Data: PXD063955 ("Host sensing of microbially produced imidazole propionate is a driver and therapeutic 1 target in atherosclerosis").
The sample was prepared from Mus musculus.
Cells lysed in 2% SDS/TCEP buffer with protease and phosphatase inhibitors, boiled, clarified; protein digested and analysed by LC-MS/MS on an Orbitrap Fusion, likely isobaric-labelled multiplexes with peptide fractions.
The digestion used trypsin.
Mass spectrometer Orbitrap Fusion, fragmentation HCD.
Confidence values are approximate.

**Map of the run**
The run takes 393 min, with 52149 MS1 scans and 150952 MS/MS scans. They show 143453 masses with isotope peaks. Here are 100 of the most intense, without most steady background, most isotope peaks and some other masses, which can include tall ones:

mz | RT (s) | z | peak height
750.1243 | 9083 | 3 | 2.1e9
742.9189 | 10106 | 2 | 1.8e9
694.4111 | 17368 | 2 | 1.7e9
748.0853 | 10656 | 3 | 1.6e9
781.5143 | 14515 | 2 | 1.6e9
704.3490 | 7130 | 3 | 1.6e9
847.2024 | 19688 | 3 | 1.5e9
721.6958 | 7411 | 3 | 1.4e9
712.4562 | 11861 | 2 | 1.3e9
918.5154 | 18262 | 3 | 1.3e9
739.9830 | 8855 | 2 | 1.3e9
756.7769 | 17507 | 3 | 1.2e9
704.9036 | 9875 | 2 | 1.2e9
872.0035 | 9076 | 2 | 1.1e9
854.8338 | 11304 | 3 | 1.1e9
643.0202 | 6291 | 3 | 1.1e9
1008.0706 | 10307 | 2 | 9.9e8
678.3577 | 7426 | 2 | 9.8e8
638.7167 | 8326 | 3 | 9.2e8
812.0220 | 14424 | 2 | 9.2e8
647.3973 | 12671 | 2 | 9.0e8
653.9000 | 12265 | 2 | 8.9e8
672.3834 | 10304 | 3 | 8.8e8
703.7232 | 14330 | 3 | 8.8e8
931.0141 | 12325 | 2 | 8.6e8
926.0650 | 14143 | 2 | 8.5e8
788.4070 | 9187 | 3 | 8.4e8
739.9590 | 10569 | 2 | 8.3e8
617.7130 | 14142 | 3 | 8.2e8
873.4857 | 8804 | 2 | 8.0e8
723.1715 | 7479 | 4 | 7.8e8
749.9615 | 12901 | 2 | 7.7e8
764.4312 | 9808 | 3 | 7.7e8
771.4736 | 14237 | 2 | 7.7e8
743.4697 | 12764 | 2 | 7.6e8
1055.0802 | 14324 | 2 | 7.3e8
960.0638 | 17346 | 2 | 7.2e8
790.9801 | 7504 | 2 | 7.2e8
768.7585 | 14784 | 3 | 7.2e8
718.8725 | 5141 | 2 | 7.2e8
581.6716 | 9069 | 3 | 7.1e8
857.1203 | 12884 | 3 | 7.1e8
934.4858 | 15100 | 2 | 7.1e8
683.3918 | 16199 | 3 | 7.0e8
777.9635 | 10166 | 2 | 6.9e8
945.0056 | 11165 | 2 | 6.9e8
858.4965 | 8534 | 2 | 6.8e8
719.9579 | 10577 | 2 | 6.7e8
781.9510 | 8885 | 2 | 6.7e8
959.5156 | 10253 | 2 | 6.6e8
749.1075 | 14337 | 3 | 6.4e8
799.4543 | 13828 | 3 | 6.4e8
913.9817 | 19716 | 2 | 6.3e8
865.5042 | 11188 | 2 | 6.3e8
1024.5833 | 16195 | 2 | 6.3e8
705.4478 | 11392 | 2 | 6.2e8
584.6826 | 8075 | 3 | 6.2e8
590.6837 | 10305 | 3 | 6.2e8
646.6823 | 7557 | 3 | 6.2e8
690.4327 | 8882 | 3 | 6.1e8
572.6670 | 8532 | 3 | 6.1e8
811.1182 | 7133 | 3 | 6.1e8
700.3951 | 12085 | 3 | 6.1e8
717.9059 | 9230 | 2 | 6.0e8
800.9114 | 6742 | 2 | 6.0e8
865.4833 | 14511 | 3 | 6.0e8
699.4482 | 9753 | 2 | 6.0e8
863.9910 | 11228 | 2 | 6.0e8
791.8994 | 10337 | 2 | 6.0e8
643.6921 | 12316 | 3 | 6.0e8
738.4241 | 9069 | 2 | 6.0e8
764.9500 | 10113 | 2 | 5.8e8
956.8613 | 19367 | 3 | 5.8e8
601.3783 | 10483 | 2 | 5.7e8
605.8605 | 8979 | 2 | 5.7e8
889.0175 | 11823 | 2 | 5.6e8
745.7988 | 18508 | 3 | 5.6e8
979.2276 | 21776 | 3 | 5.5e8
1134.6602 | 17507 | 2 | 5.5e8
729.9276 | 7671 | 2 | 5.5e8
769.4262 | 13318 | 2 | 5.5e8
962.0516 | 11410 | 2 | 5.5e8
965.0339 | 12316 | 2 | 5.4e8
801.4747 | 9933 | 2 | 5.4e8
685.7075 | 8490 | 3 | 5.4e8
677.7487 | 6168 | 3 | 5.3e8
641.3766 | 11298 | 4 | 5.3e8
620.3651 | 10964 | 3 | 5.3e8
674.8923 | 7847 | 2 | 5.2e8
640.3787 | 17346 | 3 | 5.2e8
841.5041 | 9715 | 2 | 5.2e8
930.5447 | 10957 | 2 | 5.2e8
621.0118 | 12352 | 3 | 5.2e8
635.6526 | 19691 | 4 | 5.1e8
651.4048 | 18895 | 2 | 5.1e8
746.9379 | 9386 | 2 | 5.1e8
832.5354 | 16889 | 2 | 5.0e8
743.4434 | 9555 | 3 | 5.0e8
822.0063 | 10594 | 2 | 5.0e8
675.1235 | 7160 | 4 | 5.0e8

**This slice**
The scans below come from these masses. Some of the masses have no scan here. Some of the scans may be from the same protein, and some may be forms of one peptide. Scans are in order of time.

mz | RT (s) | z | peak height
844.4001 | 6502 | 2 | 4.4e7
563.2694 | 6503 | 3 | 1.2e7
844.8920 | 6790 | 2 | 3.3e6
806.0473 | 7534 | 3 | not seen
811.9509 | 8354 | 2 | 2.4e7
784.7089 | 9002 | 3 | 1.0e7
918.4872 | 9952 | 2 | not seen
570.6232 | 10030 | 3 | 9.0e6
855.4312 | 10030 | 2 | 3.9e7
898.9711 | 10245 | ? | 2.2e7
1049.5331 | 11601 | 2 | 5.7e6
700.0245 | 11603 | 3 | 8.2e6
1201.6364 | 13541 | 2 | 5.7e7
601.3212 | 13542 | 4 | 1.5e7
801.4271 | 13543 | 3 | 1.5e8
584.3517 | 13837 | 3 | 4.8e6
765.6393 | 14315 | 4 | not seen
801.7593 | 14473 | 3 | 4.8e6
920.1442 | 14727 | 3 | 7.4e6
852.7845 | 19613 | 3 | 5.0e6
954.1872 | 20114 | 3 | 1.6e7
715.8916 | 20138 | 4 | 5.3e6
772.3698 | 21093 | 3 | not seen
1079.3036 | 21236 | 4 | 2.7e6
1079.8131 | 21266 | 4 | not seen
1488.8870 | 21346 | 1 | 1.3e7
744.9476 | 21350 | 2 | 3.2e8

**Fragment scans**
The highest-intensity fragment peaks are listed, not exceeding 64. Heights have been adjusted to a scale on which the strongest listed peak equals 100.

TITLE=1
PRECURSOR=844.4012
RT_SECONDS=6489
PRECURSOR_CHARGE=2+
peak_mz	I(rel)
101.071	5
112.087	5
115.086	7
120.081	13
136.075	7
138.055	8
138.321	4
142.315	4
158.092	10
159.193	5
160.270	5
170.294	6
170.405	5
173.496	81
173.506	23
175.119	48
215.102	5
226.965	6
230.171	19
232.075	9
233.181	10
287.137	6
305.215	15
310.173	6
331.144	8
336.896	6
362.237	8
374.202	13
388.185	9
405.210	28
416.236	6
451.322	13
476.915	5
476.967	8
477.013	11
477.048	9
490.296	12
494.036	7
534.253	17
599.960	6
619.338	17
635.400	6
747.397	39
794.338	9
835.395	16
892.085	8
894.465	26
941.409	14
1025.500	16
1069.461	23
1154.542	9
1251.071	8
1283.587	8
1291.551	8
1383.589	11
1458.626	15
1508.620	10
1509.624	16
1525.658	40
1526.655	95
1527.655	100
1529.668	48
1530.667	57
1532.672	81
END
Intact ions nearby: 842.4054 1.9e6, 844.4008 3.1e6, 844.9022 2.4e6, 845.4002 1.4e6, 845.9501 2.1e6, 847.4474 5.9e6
Labelled peaks: 101.071 imm. Q, 112.087 imm. R-NH3, 120.081 imm. F, 158.092 y1-NH3, 175.119 y1, 287.137 y2-NH3, 305.215 intact tag, 362.237 b1, 388.185 y3-NH3, 405.210 y3, 490.296 b3, 534.253 y4, 619.338 b4, 747.397 b5, 794.338 y6, 835.395 prec-H2O 2+, 894.465 b6, 941.409 y7, 1025.500 b7, 1069.461 y8, 1154.542 b8, 1283.587 b9
Assignment: [+304.2071]-GGAEQFMEETER [very high]
Source protein: T-complex protein 1 subunit eta (Cct7, P80313)

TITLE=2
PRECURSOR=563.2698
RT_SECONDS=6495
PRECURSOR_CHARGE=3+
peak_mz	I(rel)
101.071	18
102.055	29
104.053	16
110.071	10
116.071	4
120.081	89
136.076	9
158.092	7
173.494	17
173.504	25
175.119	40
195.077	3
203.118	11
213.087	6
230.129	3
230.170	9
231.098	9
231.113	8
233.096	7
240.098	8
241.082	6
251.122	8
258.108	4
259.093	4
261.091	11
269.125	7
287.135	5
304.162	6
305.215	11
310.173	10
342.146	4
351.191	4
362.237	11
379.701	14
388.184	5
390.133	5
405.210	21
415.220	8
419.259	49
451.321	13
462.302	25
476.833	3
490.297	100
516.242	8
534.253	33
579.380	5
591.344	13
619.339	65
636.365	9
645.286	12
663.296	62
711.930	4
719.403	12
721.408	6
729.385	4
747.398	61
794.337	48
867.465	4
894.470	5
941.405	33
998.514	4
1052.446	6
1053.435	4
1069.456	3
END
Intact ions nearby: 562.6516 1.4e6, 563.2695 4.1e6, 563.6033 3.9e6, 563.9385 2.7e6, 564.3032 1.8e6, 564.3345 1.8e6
The same neutral mass as scan 1, at another charge and at about the same time. Recurring here: scan 1's b5, b6, y1, y3, y4, y6, y7 and y8.
Labelled peaks: 101.071 imm. Q, 102.055 imm. E, 104.053 imm. M, 120.081 imm. F, 158.092 y1-NH3, 175.119 y1, 213.087 int(ET-H2O), 231.098 int(ET), 233.096 int(ME-CO), 240.098 int(EQ-H2O), 241.082 int(EE-H2O), 258.108 int(EQ), 259.093 int(EE), 261.091 int(ME), 287.135 y2-NH3, 304.162 y2, 305.215 intact tag, 362.237 b1, 388.184 y3-NH3, 390.133 int(MEE), 405.210 y3, 419.259 b2, 462.302 a3, 490.297 b3, 516.242 y4-H2O, 534.253 y4, 591.344 a4, 619.339 b4, 645.286 y5-H2O, 663.296 y5, 719.403 a5, 729.385 b5-H2O, 747.398 b5, 794.337 y6, 894.470 b6, 941.405 y7, 1052.446 y8-NH3, 1069.456 y8
Assignment: [+304.2071]-GGAEQFMEETER [very high]
Source protein: T-complex protein 1 subunit eta (Cct7, P80313)

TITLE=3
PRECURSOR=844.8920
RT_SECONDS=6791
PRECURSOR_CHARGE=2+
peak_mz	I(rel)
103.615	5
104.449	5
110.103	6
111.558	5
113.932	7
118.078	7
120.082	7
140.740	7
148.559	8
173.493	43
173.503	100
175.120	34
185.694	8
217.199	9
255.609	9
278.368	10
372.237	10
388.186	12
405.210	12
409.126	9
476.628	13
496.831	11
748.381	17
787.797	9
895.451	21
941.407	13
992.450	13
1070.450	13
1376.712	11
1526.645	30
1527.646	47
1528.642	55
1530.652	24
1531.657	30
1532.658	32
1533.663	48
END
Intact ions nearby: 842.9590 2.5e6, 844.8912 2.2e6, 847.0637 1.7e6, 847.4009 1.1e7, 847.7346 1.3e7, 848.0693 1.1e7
Against scan 1, the neutral mass is about 0.98 Da heavier. Recurring here: scan 1's y1, y3 and y7. Shifted by that mass: that scan's b5 to 748.381, b6 to 895.451, y8 to 1070.450.
Labelled peaks: 120.082 imm. F, 175.120 y1, 388.186 y3-NH3, 405.210 y3, 748.381 b5, 895.451 b6, 941.407 y7, 1070.450 y8
Assignment: [+304.2071]-GGAEQ[+0.9840]FMEETER [high]
Source protein: T-complex protein 1 subunit eta (Cct7, P80313)

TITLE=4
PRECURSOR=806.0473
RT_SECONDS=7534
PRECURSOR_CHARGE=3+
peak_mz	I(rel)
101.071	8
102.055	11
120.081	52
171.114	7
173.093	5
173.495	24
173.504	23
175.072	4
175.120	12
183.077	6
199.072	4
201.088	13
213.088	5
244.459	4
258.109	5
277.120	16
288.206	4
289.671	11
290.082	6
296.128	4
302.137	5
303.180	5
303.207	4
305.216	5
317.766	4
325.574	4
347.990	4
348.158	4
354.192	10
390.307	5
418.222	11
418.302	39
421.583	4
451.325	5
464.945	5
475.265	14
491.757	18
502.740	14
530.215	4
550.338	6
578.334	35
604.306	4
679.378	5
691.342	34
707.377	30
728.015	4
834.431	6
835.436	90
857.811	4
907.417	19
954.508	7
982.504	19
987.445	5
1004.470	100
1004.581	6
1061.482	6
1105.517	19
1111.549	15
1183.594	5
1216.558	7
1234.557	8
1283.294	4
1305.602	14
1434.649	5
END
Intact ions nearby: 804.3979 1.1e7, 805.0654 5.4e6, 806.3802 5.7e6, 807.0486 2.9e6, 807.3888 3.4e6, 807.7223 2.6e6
Labelled peaks: 101.071 imm. Q, 102.055 imm. E, 120.081 imm. F, 173.093 int(AT), 175.120 y1, 183.077 int(EA-H2O), 201.088 int(EA), 258.109 int(EQ), 277.120 int(FE), 290.082 int(C[+57.0215]E), 302.137 int(AET), 303.180 y2, 305.216 intact tag, 348.158 int(FEA), 390.307 a1, 418.302 b1, 475.265 y4, 502.740 y9 2+, 530.215 int(PTDSE), 550.338 a2, 578.334 b2, 604.306 y5, 679.378 a3, 691.342 y6, 707.377 b3, 835.436 b4, 907.417 y8, 954.508 a5, 982.504 b5, 987.445 y9-NH3, 1004.470 y9, 1105.517 y10, 1111.549 b6, 1216.558 y11-H2O, 1234.557 y11, 1305.602 y12, 1434.649 y13
Assignment: [+304.2071]-IC[+57.0215]EQFEAETPTDSEATQR [very high]
Source protein: Peroxisomal biogenesis factor 19 (Pex19, Q8VCI5)

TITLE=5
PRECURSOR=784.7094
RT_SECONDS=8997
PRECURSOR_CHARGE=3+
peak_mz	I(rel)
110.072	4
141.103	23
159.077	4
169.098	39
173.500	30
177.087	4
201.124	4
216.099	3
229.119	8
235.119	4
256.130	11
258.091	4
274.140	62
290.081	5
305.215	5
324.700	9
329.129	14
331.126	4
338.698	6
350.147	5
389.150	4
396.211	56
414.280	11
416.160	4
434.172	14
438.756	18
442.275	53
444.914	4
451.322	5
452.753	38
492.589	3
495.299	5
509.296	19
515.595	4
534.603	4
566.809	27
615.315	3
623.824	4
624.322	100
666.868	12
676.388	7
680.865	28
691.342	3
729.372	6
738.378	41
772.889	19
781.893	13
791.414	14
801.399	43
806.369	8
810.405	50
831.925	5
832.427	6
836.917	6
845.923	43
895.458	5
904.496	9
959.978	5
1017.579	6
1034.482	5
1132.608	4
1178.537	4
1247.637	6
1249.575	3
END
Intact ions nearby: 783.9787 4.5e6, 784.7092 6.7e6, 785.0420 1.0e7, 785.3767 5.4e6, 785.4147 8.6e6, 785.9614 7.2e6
Labelled peaks: no ion series assigned
Assignment: unknown

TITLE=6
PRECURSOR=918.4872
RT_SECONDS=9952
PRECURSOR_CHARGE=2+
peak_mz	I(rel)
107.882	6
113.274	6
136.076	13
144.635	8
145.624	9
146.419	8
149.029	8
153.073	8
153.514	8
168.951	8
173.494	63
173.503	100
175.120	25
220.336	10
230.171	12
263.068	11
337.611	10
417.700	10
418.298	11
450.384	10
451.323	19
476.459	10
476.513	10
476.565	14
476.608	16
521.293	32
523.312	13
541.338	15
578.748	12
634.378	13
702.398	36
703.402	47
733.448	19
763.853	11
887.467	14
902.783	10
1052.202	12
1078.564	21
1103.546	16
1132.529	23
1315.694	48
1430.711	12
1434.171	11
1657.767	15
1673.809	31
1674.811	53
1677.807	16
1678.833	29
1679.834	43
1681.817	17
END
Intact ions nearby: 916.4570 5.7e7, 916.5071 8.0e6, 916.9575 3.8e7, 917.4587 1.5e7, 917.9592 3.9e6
Labelled peaks: 175.120 y1, 521.293 b2, 634.378 b3, 733.448 b4, 887.467 y7, 1078.564 b7, 1103.546 y9, 1315.694 y11, 1430.711 y12
Assignment: [+304.2071]-TDLVSEEELNNLR [very high]
Source protein: Zinc-regulated GTPase metalloprotein activator 1 (Zng1, Q8VEH6)

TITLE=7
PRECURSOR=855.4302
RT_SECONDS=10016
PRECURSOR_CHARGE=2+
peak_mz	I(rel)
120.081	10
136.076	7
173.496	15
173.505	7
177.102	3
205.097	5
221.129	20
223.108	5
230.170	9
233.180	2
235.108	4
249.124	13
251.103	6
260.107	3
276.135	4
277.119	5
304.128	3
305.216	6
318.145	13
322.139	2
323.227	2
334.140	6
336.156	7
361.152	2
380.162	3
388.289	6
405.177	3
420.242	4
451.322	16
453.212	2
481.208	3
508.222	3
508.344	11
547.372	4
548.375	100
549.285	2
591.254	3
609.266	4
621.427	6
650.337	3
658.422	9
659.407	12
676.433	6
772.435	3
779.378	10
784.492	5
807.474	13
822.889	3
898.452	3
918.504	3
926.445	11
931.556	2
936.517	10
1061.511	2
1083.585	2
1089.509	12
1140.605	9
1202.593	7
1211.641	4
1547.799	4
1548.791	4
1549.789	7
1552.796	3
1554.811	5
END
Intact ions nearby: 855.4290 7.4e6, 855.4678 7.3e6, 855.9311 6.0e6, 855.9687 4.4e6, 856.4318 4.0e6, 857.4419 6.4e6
Labelled peaks: 120.081 imm. F, 136.076 imm. Y, 177.102 int(GF-CO), 205.097 int(GF), 221.129 a2, 223.108 int(SY-CO), 235.108 int(FS), 249.124 b2, 251.103 int(SY), 260.107 int(MQ), 276.135 int(AGF), 277.119 int(FE), 304.128 int(SYA-H2O), 305.216 intact tag, 318.145 b3-H2O, 322.139 int(SYA), 334.140 int(GFE), 336.156 b3, 405.177 int(AGFE), 451.322 y1, 481.208 b4-H2O, 548.375 y2, 609.266 b6-H2O, 658.422 y3-H2O, 659.407 y3-NH3, 676.433 y3, 807.474 y4, 918.504 y5-H2O, 936.517 y5, 1083.585 y6, 1140.605 y7, 1211.641 y8
Assignment: TFSYAGFEMQPK[+304.2071] [very high]
Source protein: T-complex protein 1 subunit eta (Cct7, P80313)

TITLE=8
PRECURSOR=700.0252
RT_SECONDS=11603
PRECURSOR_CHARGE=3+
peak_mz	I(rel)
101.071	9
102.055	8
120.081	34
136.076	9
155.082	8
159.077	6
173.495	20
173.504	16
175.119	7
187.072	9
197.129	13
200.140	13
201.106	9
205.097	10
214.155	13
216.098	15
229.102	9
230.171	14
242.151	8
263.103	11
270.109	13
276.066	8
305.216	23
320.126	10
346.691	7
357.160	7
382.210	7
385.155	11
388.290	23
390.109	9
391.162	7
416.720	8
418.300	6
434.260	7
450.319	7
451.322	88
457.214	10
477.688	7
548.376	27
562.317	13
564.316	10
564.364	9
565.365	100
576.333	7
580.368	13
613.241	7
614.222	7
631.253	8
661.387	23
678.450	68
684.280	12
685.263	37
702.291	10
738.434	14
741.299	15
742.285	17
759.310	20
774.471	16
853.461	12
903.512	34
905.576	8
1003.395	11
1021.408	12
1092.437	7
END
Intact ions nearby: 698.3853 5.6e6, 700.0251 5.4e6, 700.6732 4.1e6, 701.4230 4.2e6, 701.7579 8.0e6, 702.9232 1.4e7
Labelled peaks: 101.071 a1, 120.081 imm. F, 159.077 int(DA-CO), 187.072 int(DA), 205.097 int(GF), 214.155 a2, 216.098 int(TN), 242.151 b2, 263.103 int(FD), 276.066 int(C[+57.0215]D), 305.216 intact tag, 320.126 int(GFD), 385.155 b3-NH3, 390.109 int(C[+57.0215]DN), 391.162 int(AGFD), 451.322 y1, 565.365 y2, 613.241 b5-H2O, 614.222 b5-NH3, 631.253 b5, 678.450 y3, 684.280 b6-H2O, 685.263 b6-NH3, 702.291 b6, 741.299 b7-H2O, 742.285 b7-NH3, 759.310 b7, 905.576 y5, 1003.395 b9-H2O, 1021.408 b9, 1092.437 b10
Assignment: QLC[+57.0215]DNAGFDATNILNK[+304.2071] [very high]
Source protein: T-complex protein 1 subunit eta (Cct7, P80313)

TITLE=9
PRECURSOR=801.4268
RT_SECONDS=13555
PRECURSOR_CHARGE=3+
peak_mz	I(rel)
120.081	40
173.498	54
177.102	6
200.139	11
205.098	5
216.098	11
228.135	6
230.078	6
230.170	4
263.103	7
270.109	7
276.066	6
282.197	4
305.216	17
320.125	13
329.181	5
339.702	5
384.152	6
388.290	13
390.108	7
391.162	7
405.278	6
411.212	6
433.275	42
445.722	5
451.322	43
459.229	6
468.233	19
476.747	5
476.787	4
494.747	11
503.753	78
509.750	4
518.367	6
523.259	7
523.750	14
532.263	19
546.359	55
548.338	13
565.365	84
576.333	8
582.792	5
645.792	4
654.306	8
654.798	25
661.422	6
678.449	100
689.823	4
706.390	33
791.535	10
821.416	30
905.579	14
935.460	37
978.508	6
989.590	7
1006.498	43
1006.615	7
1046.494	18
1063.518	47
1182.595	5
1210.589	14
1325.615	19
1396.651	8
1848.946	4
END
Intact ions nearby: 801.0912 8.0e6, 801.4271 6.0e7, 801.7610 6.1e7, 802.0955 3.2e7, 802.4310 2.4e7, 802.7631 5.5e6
Against scan 8, this peptide measures about 304.20 Da heavier. The peaks in common include that scan's y1, y2, y3 and y5. Shifted by that mass: that scan's b2 to 546.359, b5 to 935.460, b6 to 1006.498, b7 to 1063.518, b9 to 1325.615.
Labelled peaks: 120.081 imm. F, 177.102 int(GF-CO), 200.139 int(NI-CO), 205.098 int(GF), 216.098 int(TN), 228.135 int(NI), 230.078 int(DN), 263.103 int(FD), 276.066 int(C[+57.0215]D), 305.216 intact tag, 320.125 int(GFD), 329.181 int(TNI), 390.108 int(C[+57.0215]DN), 391.162 int(AGFD), 405.278 a1, 433.275 b1, 451.322 y1, 518.367 a2, 546.359 b2, 548.338 y2-NH3, 565.365 y2, 661.422 y3-NH3, 678.449 y3, 706.390 b3, 791.535 y4, 821.416 b4, 905.579 y5, 935.460 b5, 978.508 a6, 989.590 y6-NH3, 1006.498 b6, 1046.494 b7-NH3, 1063.518 b7, 1182.595 a8, 1210.589 b8, 1325.615 b9, 1396.651 b10
Assignment: [+304.2071]-QLC[+57.0215]DNAGFDATNILNK[+304.2071] [very high]
Source protein: T-complex protein 1 subunit eta (Cct7, P80313)

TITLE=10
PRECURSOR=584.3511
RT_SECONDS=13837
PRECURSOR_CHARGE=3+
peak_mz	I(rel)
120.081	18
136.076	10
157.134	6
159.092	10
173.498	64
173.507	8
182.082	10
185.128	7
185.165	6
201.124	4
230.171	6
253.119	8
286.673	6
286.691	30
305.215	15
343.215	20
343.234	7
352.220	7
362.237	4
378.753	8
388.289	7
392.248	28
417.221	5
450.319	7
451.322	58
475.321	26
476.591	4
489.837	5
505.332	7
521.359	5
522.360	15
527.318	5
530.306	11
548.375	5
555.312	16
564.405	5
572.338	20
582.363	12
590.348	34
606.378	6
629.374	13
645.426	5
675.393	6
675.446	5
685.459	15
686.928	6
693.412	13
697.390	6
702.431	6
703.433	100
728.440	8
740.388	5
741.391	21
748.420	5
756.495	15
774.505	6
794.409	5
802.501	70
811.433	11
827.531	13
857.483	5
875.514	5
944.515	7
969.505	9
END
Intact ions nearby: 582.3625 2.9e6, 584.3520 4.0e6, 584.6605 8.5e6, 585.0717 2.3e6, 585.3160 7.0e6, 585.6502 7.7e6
Labelled peaks: 305.215 intact tag, 362.237 b1, 451.322 y1, 475.321 b2, 582.363 y2, 685.459 b4, 697.390 y3, 756.495 b5, 794.409 y4-NH3, 811.433 y4, 827.531 b6
Assignment: [+304.2071]-GLPIAAINDMK[+304.2071] [very high]
Source protein: Mitochondrial pyruvate carrier 1 (Mpc1, P63030)

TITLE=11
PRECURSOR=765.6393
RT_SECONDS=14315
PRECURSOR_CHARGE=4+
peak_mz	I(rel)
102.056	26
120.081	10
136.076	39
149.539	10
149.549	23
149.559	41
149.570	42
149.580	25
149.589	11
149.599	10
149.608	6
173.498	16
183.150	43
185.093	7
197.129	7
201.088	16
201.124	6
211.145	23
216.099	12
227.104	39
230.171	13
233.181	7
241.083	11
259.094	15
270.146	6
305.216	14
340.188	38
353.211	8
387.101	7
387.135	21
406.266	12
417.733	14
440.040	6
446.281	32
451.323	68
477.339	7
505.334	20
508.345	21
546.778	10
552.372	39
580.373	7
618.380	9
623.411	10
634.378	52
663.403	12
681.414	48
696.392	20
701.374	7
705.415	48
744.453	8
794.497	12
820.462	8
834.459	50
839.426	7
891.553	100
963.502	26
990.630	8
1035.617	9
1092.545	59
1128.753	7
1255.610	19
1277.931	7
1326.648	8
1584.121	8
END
Labelled peaks: 102.056 imm. E, 136.076 imm. Y, 183.150 int(PI-CO), 197.129 int(VP), 201.088 int(EA), 211.145 int(PI), 227.104 int(PE), 241.083 int(EE-H2O), 259.094 int(EE), 305.216 intact tag, 340.188 int(PEL), 387.135 int(C[+57.0215]PE), 406.266 b1, 446.281 y5 2+, 451.323 y1, 477.339 a2, 505.334 b2, 552.372 y2, 634.378 b3, 663.403 y3-H2O, 681.414 y3, 705.415 b4, 794.497 y4, 834.459 b5, 891.553 y5, 963.502 b6, 990.630 y6, 1092.545 b7, 1255.610 b8, 1326.648 b9
Assignment: [+304.2071]-TVEAEEEYAEDC[+57.0215]PELVPIETK[+304.2071] [very high]
Source protein: Zinc-regulated GTPase metalloprotein activator 1 (Zng1, Q8VEH6)

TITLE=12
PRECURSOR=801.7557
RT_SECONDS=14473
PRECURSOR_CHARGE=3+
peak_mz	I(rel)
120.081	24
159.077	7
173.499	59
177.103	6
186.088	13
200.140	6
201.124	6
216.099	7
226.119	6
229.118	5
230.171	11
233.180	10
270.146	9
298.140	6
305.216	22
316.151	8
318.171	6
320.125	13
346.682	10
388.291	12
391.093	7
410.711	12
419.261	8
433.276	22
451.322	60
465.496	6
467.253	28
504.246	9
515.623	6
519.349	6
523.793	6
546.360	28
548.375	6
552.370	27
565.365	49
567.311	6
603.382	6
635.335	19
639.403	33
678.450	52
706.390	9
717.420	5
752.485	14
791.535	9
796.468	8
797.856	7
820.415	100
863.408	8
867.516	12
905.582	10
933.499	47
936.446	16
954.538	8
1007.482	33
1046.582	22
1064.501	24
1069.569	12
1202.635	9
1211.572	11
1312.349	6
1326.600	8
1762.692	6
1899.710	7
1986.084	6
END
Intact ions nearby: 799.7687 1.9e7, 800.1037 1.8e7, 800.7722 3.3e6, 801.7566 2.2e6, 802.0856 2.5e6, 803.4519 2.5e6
Against scan 9, this peptide measures about 0.99 Da heavier. The peaks in common include that scan's b1, b2, b3, y1, y2, y3, y4 and y5. Moved by the same mass: that scan's b5 to 936.446, b6 to 1007.482, b7 to 1064.501, b8 to 1211.572, b9 to 1326.600.
Labelled peaks: 120.081 imm. F, 305.216 intact tag, 320.125 int(GFD), 391.093 int(C[+57.0215]DN[+0.9840]), 433.276 b1, 451.322 y1, 546.360 b2, 565.365 y2, 678.450 y3, 706.390 b3, 791.535 y4, 905.582 y5, 936.446 b5, 1007.482 b6, 1064.501 b7, 1211.572 b8, 1326.600 b9
Assignment: [+304.2071]-QLC[+57.0215]DN[+0.9840]AGFDATNILNK[+304.2071] [very high]
Source protein: T-complex protein 1 subunit eta (Cct7, P80313)

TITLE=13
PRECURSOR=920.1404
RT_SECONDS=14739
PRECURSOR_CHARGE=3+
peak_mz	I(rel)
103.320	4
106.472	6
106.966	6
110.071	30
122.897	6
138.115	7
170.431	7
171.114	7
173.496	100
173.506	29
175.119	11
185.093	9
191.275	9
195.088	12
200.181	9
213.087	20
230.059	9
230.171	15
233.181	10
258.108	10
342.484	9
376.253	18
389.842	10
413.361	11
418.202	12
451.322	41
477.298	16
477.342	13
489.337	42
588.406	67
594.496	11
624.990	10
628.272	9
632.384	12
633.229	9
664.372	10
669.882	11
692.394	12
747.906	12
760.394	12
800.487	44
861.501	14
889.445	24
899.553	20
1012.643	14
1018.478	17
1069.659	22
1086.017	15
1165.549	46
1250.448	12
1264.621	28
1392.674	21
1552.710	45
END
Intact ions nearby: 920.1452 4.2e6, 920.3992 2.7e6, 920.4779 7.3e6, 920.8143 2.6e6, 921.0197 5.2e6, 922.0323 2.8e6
Labelled peaks: 110.071 imm. H, 171.114 int(LG), 175.119 y1, 185.093 int(PD-CO), 195.088 int(GH), 213.087 int(PD), 376.253 b1, 418.202 y4, 489.337 b2, 588.406 b3, 747.906 b11 2+, 760.394 y7, 800.487 b5, 889.445 y8, 899.553 b6, 1012.643 b7, 1018.478 y9, 1069.659 b8, 1086.017 y19 2+, 1165.549 y10, 1264.621 y11, 1392.674 y12, 1552.710 y13
Assignment: [+304.2071]-ALVPDVLGHC[+57.0215]QVFEETQIGGER [very high]
Source protein: T-complex protein 1 subunit eta (Cct7, P80313)

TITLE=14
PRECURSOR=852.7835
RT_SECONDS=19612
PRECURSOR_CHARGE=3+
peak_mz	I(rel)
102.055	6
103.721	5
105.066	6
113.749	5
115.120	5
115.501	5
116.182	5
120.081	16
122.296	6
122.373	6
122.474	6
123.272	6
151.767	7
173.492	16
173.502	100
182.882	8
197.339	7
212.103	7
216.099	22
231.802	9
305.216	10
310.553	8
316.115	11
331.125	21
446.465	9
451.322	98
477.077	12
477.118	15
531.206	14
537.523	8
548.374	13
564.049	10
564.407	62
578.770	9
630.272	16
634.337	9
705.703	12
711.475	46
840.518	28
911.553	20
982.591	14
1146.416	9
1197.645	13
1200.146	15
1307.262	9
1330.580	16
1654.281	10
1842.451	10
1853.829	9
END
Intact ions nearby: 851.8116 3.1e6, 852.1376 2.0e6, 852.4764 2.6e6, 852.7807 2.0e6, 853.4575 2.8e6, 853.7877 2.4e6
Labelled peaks: 102.055 imm. E, 120.081 imm. F, 216.099 b2, 305.216 intact tag, 316.115 int(DAE), 331.125 b3, 451.322 y1, 531.206 b5, 564.407 y2, 630.272 b6, 711.475 y3, 840.518 y4, 911.553 y5, 982.591 y6, 1330.580 b14-H2O
Assignment: SQDAEVGDGTTSVTLLAAEFLK[+304.2071] [high]
Source protein: T-complex protein 1 subunit eta (Cct7, P80313)

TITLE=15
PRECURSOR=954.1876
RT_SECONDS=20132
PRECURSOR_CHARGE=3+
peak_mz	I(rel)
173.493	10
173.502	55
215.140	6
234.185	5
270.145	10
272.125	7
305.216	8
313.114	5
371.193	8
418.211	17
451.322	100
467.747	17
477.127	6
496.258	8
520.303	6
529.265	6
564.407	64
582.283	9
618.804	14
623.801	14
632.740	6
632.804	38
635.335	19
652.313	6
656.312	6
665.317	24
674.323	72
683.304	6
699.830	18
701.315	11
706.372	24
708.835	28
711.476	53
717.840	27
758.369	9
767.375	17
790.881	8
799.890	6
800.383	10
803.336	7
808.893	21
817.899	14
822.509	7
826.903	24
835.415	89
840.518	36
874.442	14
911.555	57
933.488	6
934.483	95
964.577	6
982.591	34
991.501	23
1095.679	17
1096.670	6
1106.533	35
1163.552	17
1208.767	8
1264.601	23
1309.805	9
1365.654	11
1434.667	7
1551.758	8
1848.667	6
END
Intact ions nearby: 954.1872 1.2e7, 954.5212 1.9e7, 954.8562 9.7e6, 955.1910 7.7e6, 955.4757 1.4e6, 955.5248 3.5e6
Relative to scan 14, this peptide measures about 304.21 Da heavier. Shared peaks include that scan's y1, y2, y3, y4, y5 and y6. Moved by the same mass: scan 14's b2 to 520.303, b3 to 635.335, b5 to 835.415, b6 to 934.483.
Labelled peaks: 215.140 int(TL), 272.125 int(VGD), 305.216 intact tag, 451.322 y1, 520.303 b2, 564.407 y2, 635.335 b3, 706.372 b4, 711.476 y3, 822.509 y4-H2O, 835.415 b5, 840.518 y4, 911.555 y5, 934.483 b6, 964.577 y6-H2O, 982.591 y6, 991.501 b7, 1095.679 y7, 1106.533 b8, 1163.552 b9, 1208.767 y8, 1264.601 b10, 1309.805 y9, 1365.654 b11, 1434.667 b12-H2O, 1551.758 b13
Assignment: [+304.2071]-SQDAEVGDGTTSVTLLAAEFLK[+304.2071] [very high]
Source protein: T-complex protein 1 subunit eta (Cct7, P80313)

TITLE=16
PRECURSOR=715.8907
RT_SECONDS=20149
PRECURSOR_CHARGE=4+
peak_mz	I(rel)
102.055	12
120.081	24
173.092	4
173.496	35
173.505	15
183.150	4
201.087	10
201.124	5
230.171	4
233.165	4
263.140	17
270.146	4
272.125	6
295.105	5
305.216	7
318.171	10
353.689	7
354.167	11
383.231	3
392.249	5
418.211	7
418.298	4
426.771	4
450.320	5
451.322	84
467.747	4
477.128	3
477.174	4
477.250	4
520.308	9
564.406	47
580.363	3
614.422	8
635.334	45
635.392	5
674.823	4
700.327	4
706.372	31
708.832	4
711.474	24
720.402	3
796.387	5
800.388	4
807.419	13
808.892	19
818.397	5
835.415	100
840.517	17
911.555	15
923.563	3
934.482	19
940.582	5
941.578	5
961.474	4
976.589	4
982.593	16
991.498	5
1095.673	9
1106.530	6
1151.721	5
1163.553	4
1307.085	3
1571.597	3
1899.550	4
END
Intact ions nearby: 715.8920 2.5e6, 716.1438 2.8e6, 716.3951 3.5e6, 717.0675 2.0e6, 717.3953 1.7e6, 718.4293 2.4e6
The same neutral mass as scan 15, at another charge and at about the same time. The peaks in common include that scan's b9, y1, y2, y3, y4, y5, y6 and y7.
Labelled peaks: 102.055 imm. E, 120.081 imm. F, 173.092 int(AE-CO), 201.087 int(AE), 201.124 int(VT), 272.125 int(VGD), 305.216 intact tag, 392.249 b1, 451.322 y1, 520.308 b2, 564.406 y2, 635.334 b3, 706.372 b4, 711.474 y3, 807.419 a5, 835.415 b5, 840.517 y4, 911.555 y5, 934.482 b6, 982.593 y6, 991.498 b7, 1095.673 y7, 1106.530 b8, 1163.553 b9
Assignment: [+304.2071]-SQDAEVGDGTTSVTLLAAEFLK[+304.2071] [very high]
Source protein: T-complex protein 1 subunit eta (Cct7, P80313)

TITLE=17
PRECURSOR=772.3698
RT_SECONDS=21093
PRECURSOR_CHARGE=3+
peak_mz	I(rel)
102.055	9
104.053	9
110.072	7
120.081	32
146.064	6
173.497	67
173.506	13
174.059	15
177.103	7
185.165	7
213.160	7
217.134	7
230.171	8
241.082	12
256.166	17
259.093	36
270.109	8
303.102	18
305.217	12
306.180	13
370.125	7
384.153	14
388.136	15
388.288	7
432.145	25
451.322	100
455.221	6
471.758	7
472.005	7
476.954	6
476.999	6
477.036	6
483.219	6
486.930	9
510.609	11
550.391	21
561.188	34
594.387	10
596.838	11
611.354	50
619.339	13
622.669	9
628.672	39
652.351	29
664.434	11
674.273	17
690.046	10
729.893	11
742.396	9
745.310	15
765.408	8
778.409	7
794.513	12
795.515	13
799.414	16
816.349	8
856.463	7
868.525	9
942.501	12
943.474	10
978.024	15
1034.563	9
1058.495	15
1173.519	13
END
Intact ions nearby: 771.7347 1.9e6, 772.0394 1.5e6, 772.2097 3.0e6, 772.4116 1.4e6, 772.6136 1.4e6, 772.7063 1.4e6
Labelled peaks: no ion series assigned
Assignment: none found

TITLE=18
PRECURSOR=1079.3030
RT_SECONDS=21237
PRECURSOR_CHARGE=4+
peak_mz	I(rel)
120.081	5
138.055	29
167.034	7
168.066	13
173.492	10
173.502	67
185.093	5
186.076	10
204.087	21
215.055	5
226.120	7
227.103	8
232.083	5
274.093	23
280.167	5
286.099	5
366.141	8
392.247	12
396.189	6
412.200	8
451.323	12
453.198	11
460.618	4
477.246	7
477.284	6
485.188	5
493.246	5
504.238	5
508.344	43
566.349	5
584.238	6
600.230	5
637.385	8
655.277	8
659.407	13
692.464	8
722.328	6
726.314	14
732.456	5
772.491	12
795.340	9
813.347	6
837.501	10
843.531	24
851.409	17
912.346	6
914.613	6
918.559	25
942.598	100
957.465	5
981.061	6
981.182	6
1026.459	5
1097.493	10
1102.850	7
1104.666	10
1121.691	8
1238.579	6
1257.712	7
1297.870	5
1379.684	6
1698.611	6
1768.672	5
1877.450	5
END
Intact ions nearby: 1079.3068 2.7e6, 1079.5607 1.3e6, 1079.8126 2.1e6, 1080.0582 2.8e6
Labelled peaks: 392.247 b1, 451.323 y1, 453.198 int(PPEE), 485.188 int(PEEE), 508.344 y2, 584.238 int(PPEEM), 655.277 int(PPEEMA), 659.407 b4, 692.464 y4, 772.491 b5, 843.531 b6, 918.559 y6, 942.598 b7, 1379.684 y10
Assignment: [+304.2071]-SPGLLAVPPEEMAASAAAAIVSPEEELDGC[+57.0215]EPEAIGK[+304.2071] [high]
Source protein: Induced myeloid leukemia cell differentiation protein Mcl-1 homolog (Mcl1, P97287)

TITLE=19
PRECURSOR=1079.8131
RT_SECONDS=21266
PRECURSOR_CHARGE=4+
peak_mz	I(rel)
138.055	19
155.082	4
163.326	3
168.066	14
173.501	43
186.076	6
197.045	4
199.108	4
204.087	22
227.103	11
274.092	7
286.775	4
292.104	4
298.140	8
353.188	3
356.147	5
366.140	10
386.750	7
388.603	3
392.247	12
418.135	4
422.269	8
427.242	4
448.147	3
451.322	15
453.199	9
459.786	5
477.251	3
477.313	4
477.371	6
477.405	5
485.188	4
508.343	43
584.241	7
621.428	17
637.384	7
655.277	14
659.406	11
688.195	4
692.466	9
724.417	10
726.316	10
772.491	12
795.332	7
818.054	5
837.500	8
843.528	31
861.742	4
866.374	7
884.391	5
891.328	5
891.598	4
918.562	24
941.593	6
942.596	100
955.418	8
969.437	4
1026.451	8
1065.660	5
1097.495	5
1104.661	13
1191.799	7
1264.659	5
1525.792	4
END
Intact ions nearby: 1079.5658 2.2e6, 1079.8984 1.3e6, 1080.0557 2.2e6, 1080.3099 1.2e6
Labelled peaks: 155.082 int(PG), 199.108 int(PE-CO), 227.103 int(PE), 298.140 int(PEA), 356.147 int(PEE), 392.247 b1, 451.322 y1, 453.199 int(PPEE), 459.786 y6 2+, 485.188 int(PEEE), 508.343 y2, 584.241 int(PPEEM), 621.428 y3, 655.277 int(PPEEMA), 659.406 b4, 692.466 y4, 772.491 b5, 843.528 b6, 918.562 y6, 942.596 b7, 1264.659 y9
Assignment: [+304.2071]-SPGLLAVPPEEMAASAAAAIVSPEEELDGC[+57.0215]EPEAIGK[+304.2071] as its M+2 isotope [high]
Source protein: Induced myeloid leukemia cell differentiation protein Mcl-1 homolog (Mcl1, P97287)

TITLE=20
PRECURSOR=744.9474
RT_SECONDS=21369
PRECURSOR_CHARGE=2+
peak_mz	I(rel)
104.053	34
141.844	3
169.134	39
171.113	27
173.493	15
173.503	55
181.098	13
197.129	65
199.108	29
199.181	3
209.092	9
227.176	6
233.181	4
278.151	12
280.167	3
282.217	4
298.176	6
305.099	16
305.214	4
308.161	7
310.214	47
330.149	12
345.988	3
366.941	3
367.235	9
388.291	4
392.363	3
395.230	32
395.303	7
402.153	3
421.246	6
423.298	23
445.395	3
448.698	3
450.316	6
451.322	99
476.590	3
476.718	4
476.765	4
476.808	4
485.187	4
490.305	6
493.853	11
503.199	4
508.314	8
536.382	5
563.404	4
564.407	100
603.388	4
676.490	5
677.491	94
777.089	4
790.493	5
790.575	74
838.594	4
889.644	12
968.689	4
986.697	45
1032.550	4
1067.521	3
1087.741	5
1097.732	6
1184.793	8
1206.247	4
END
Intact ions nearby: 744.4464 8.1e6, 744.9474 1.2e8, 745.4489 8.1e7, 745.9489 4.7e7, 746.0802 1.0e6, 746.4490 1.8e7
Labelled peaks: 104.053 imm. M, 169.134 int(PV-CO), 171.113 int(PT-CO), 181.098 int(PT-H2O), 197.129 int(PV), 199.108 int(PT), 199.181 int(IL-CO), 227.176 int(IL), 280.167 int(TPV-H2O), 298.176 int(TPV), 305.099 b2, 305.214 intact tag, 310.214 int(PVI), 330.149 int(MPT), 395.230 int(PTPV), 402.153 b3, 423.298 int(PVIL), 451.322 y1, 485.187 b4-H2O, 493.853 y6 2+, 503.199 b4, 508.314 int(PTPVI), 536.382 int(PVILL), 564.407 y2, 677.491 y3, 790.575 y4, 889.644 y5, 986.697 y6, 1087.741 y7, 1184.793 y8
Assignment: [+42.0106]-MMPTPVILLK[+304.2071] [very high]
Source protein: T-complex protein 1 subunit eta (Cct7, P80313)

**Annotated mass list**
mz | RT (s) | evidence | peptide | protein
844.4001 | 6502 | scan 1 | [+304.2071]-GGAEQFMEETER | Cct7
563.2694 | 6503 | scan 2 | [+304.2071]-GGAEQFMEETER | Cct7
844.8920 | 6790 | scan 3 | [+304.2071]-GGAEQ[+0.9840]FMEETER | Cct7
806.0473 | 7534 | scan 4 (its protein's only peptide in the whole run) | [+304.2071]-IC[+57.0215]EQFEAETPTDSEATQR | Pex19 (rests on one peptide)
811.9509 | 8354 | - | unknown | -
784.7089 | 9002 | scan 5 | unknown | -
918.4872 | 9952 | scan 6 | [+304.2071]-TDLVSEEELNNLR | Zng1
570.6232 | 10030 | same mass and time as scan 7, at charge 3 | TFSYAGFEMQPK[+304.2071] | Cct7
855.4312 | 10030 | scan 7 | TFSYAGFEMQPK[+304.2071] | Cct7
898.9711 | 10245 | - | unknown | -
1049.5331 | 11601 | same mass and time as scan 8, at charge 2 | QLC[+57.0215]DNAGFDATNILNK[+304.2071] | Cct7
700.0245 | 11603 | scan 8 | QLC[+57.0215]DNAGFDATNILNK[+304.2071] | Cct7
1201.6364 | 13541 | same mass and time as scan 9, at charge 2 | [+304.2071]-QLC[+57.0215]DNAGFDATNILNK[+304.2071] | Cct7
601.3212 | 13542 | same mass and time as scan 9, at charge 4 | [+304.2071]-QLC[+57.0215]DNAGFDATNILNK[+304.2071] | Cct7
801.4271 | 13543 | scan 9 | [+304.2071]-QLC[+57.0215]DNAGFDATNILNK[+304.2071] | Cct7
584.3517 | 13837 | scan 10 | [+304.2071]-GLPIAAINDMK[+304.2071] | Mpc1
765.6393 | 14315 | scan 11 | [+304.2071]-TVEAEEEYAEDC[+57.0215]PELVPIETK[+304.2071] | Zng1
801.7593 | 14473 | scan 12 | [+304.2071]-QLC[+57.0215]DN[+0.9840]AGFDATNILNK[+304.2071] | Cct7
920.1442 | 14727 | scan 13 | [+304.2071]-ALVPDVLGHC[+57.0215]QVFEETQIGGER | Cct7
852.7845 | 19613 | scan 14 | SQDAEVGDGTTSVTLLAAEFLK[+304.2071] | Cct7
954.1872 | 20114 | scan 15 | [+304.2071]-SQDAEVGDGTTSVTLLAAEFLK[+304.2071] | Cct7
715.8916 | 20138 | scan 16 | [+304.2071]-SQDAEVGDGTTSVTLLAAEFLK[+304.2071] | Cct7
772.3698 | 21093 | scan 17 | unknown | -
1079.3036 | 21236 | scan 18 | [+304.2071]-SPGLLAVPPEEMAASAAAAIVSPEEELDGC[+57.0215]EPEAIGK[+304.2071] | Mcl1
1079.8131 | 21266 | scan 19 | [+304.2071]-SPGLLAVPPEEMAASAAAAIVSPEEELDGC[+57.0215]EPEAIGK[+304.2071] as its M+2 isotope | Mcl1
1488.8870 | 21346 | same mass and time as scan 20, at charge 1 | [+42.0106]-MMPTPVILLK[+304.2071] | Cct7
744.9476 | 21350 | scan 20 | [+42.0106]-MMPTPVILLK[+304.2071] | Cct7

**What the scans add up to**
- Scans 1, 2, 3, 7, 8, 9, 12, 13, 14, 15, 16 and 20: 6 peptides of T-complex protein 1 subunit eta (Cct7, P80313). These scans cover residues 1-10, 85-106, 219-230, 336-357, 376-387 and 448-463 of its 544 residues.
- Scans 6 and 11: 2 peptides of Zinc-regulated GTPase metalloprotein activator 1 (Zng1, Q8VEH6). These scans cover residues 7-27 and 203-215 of its 393 residues.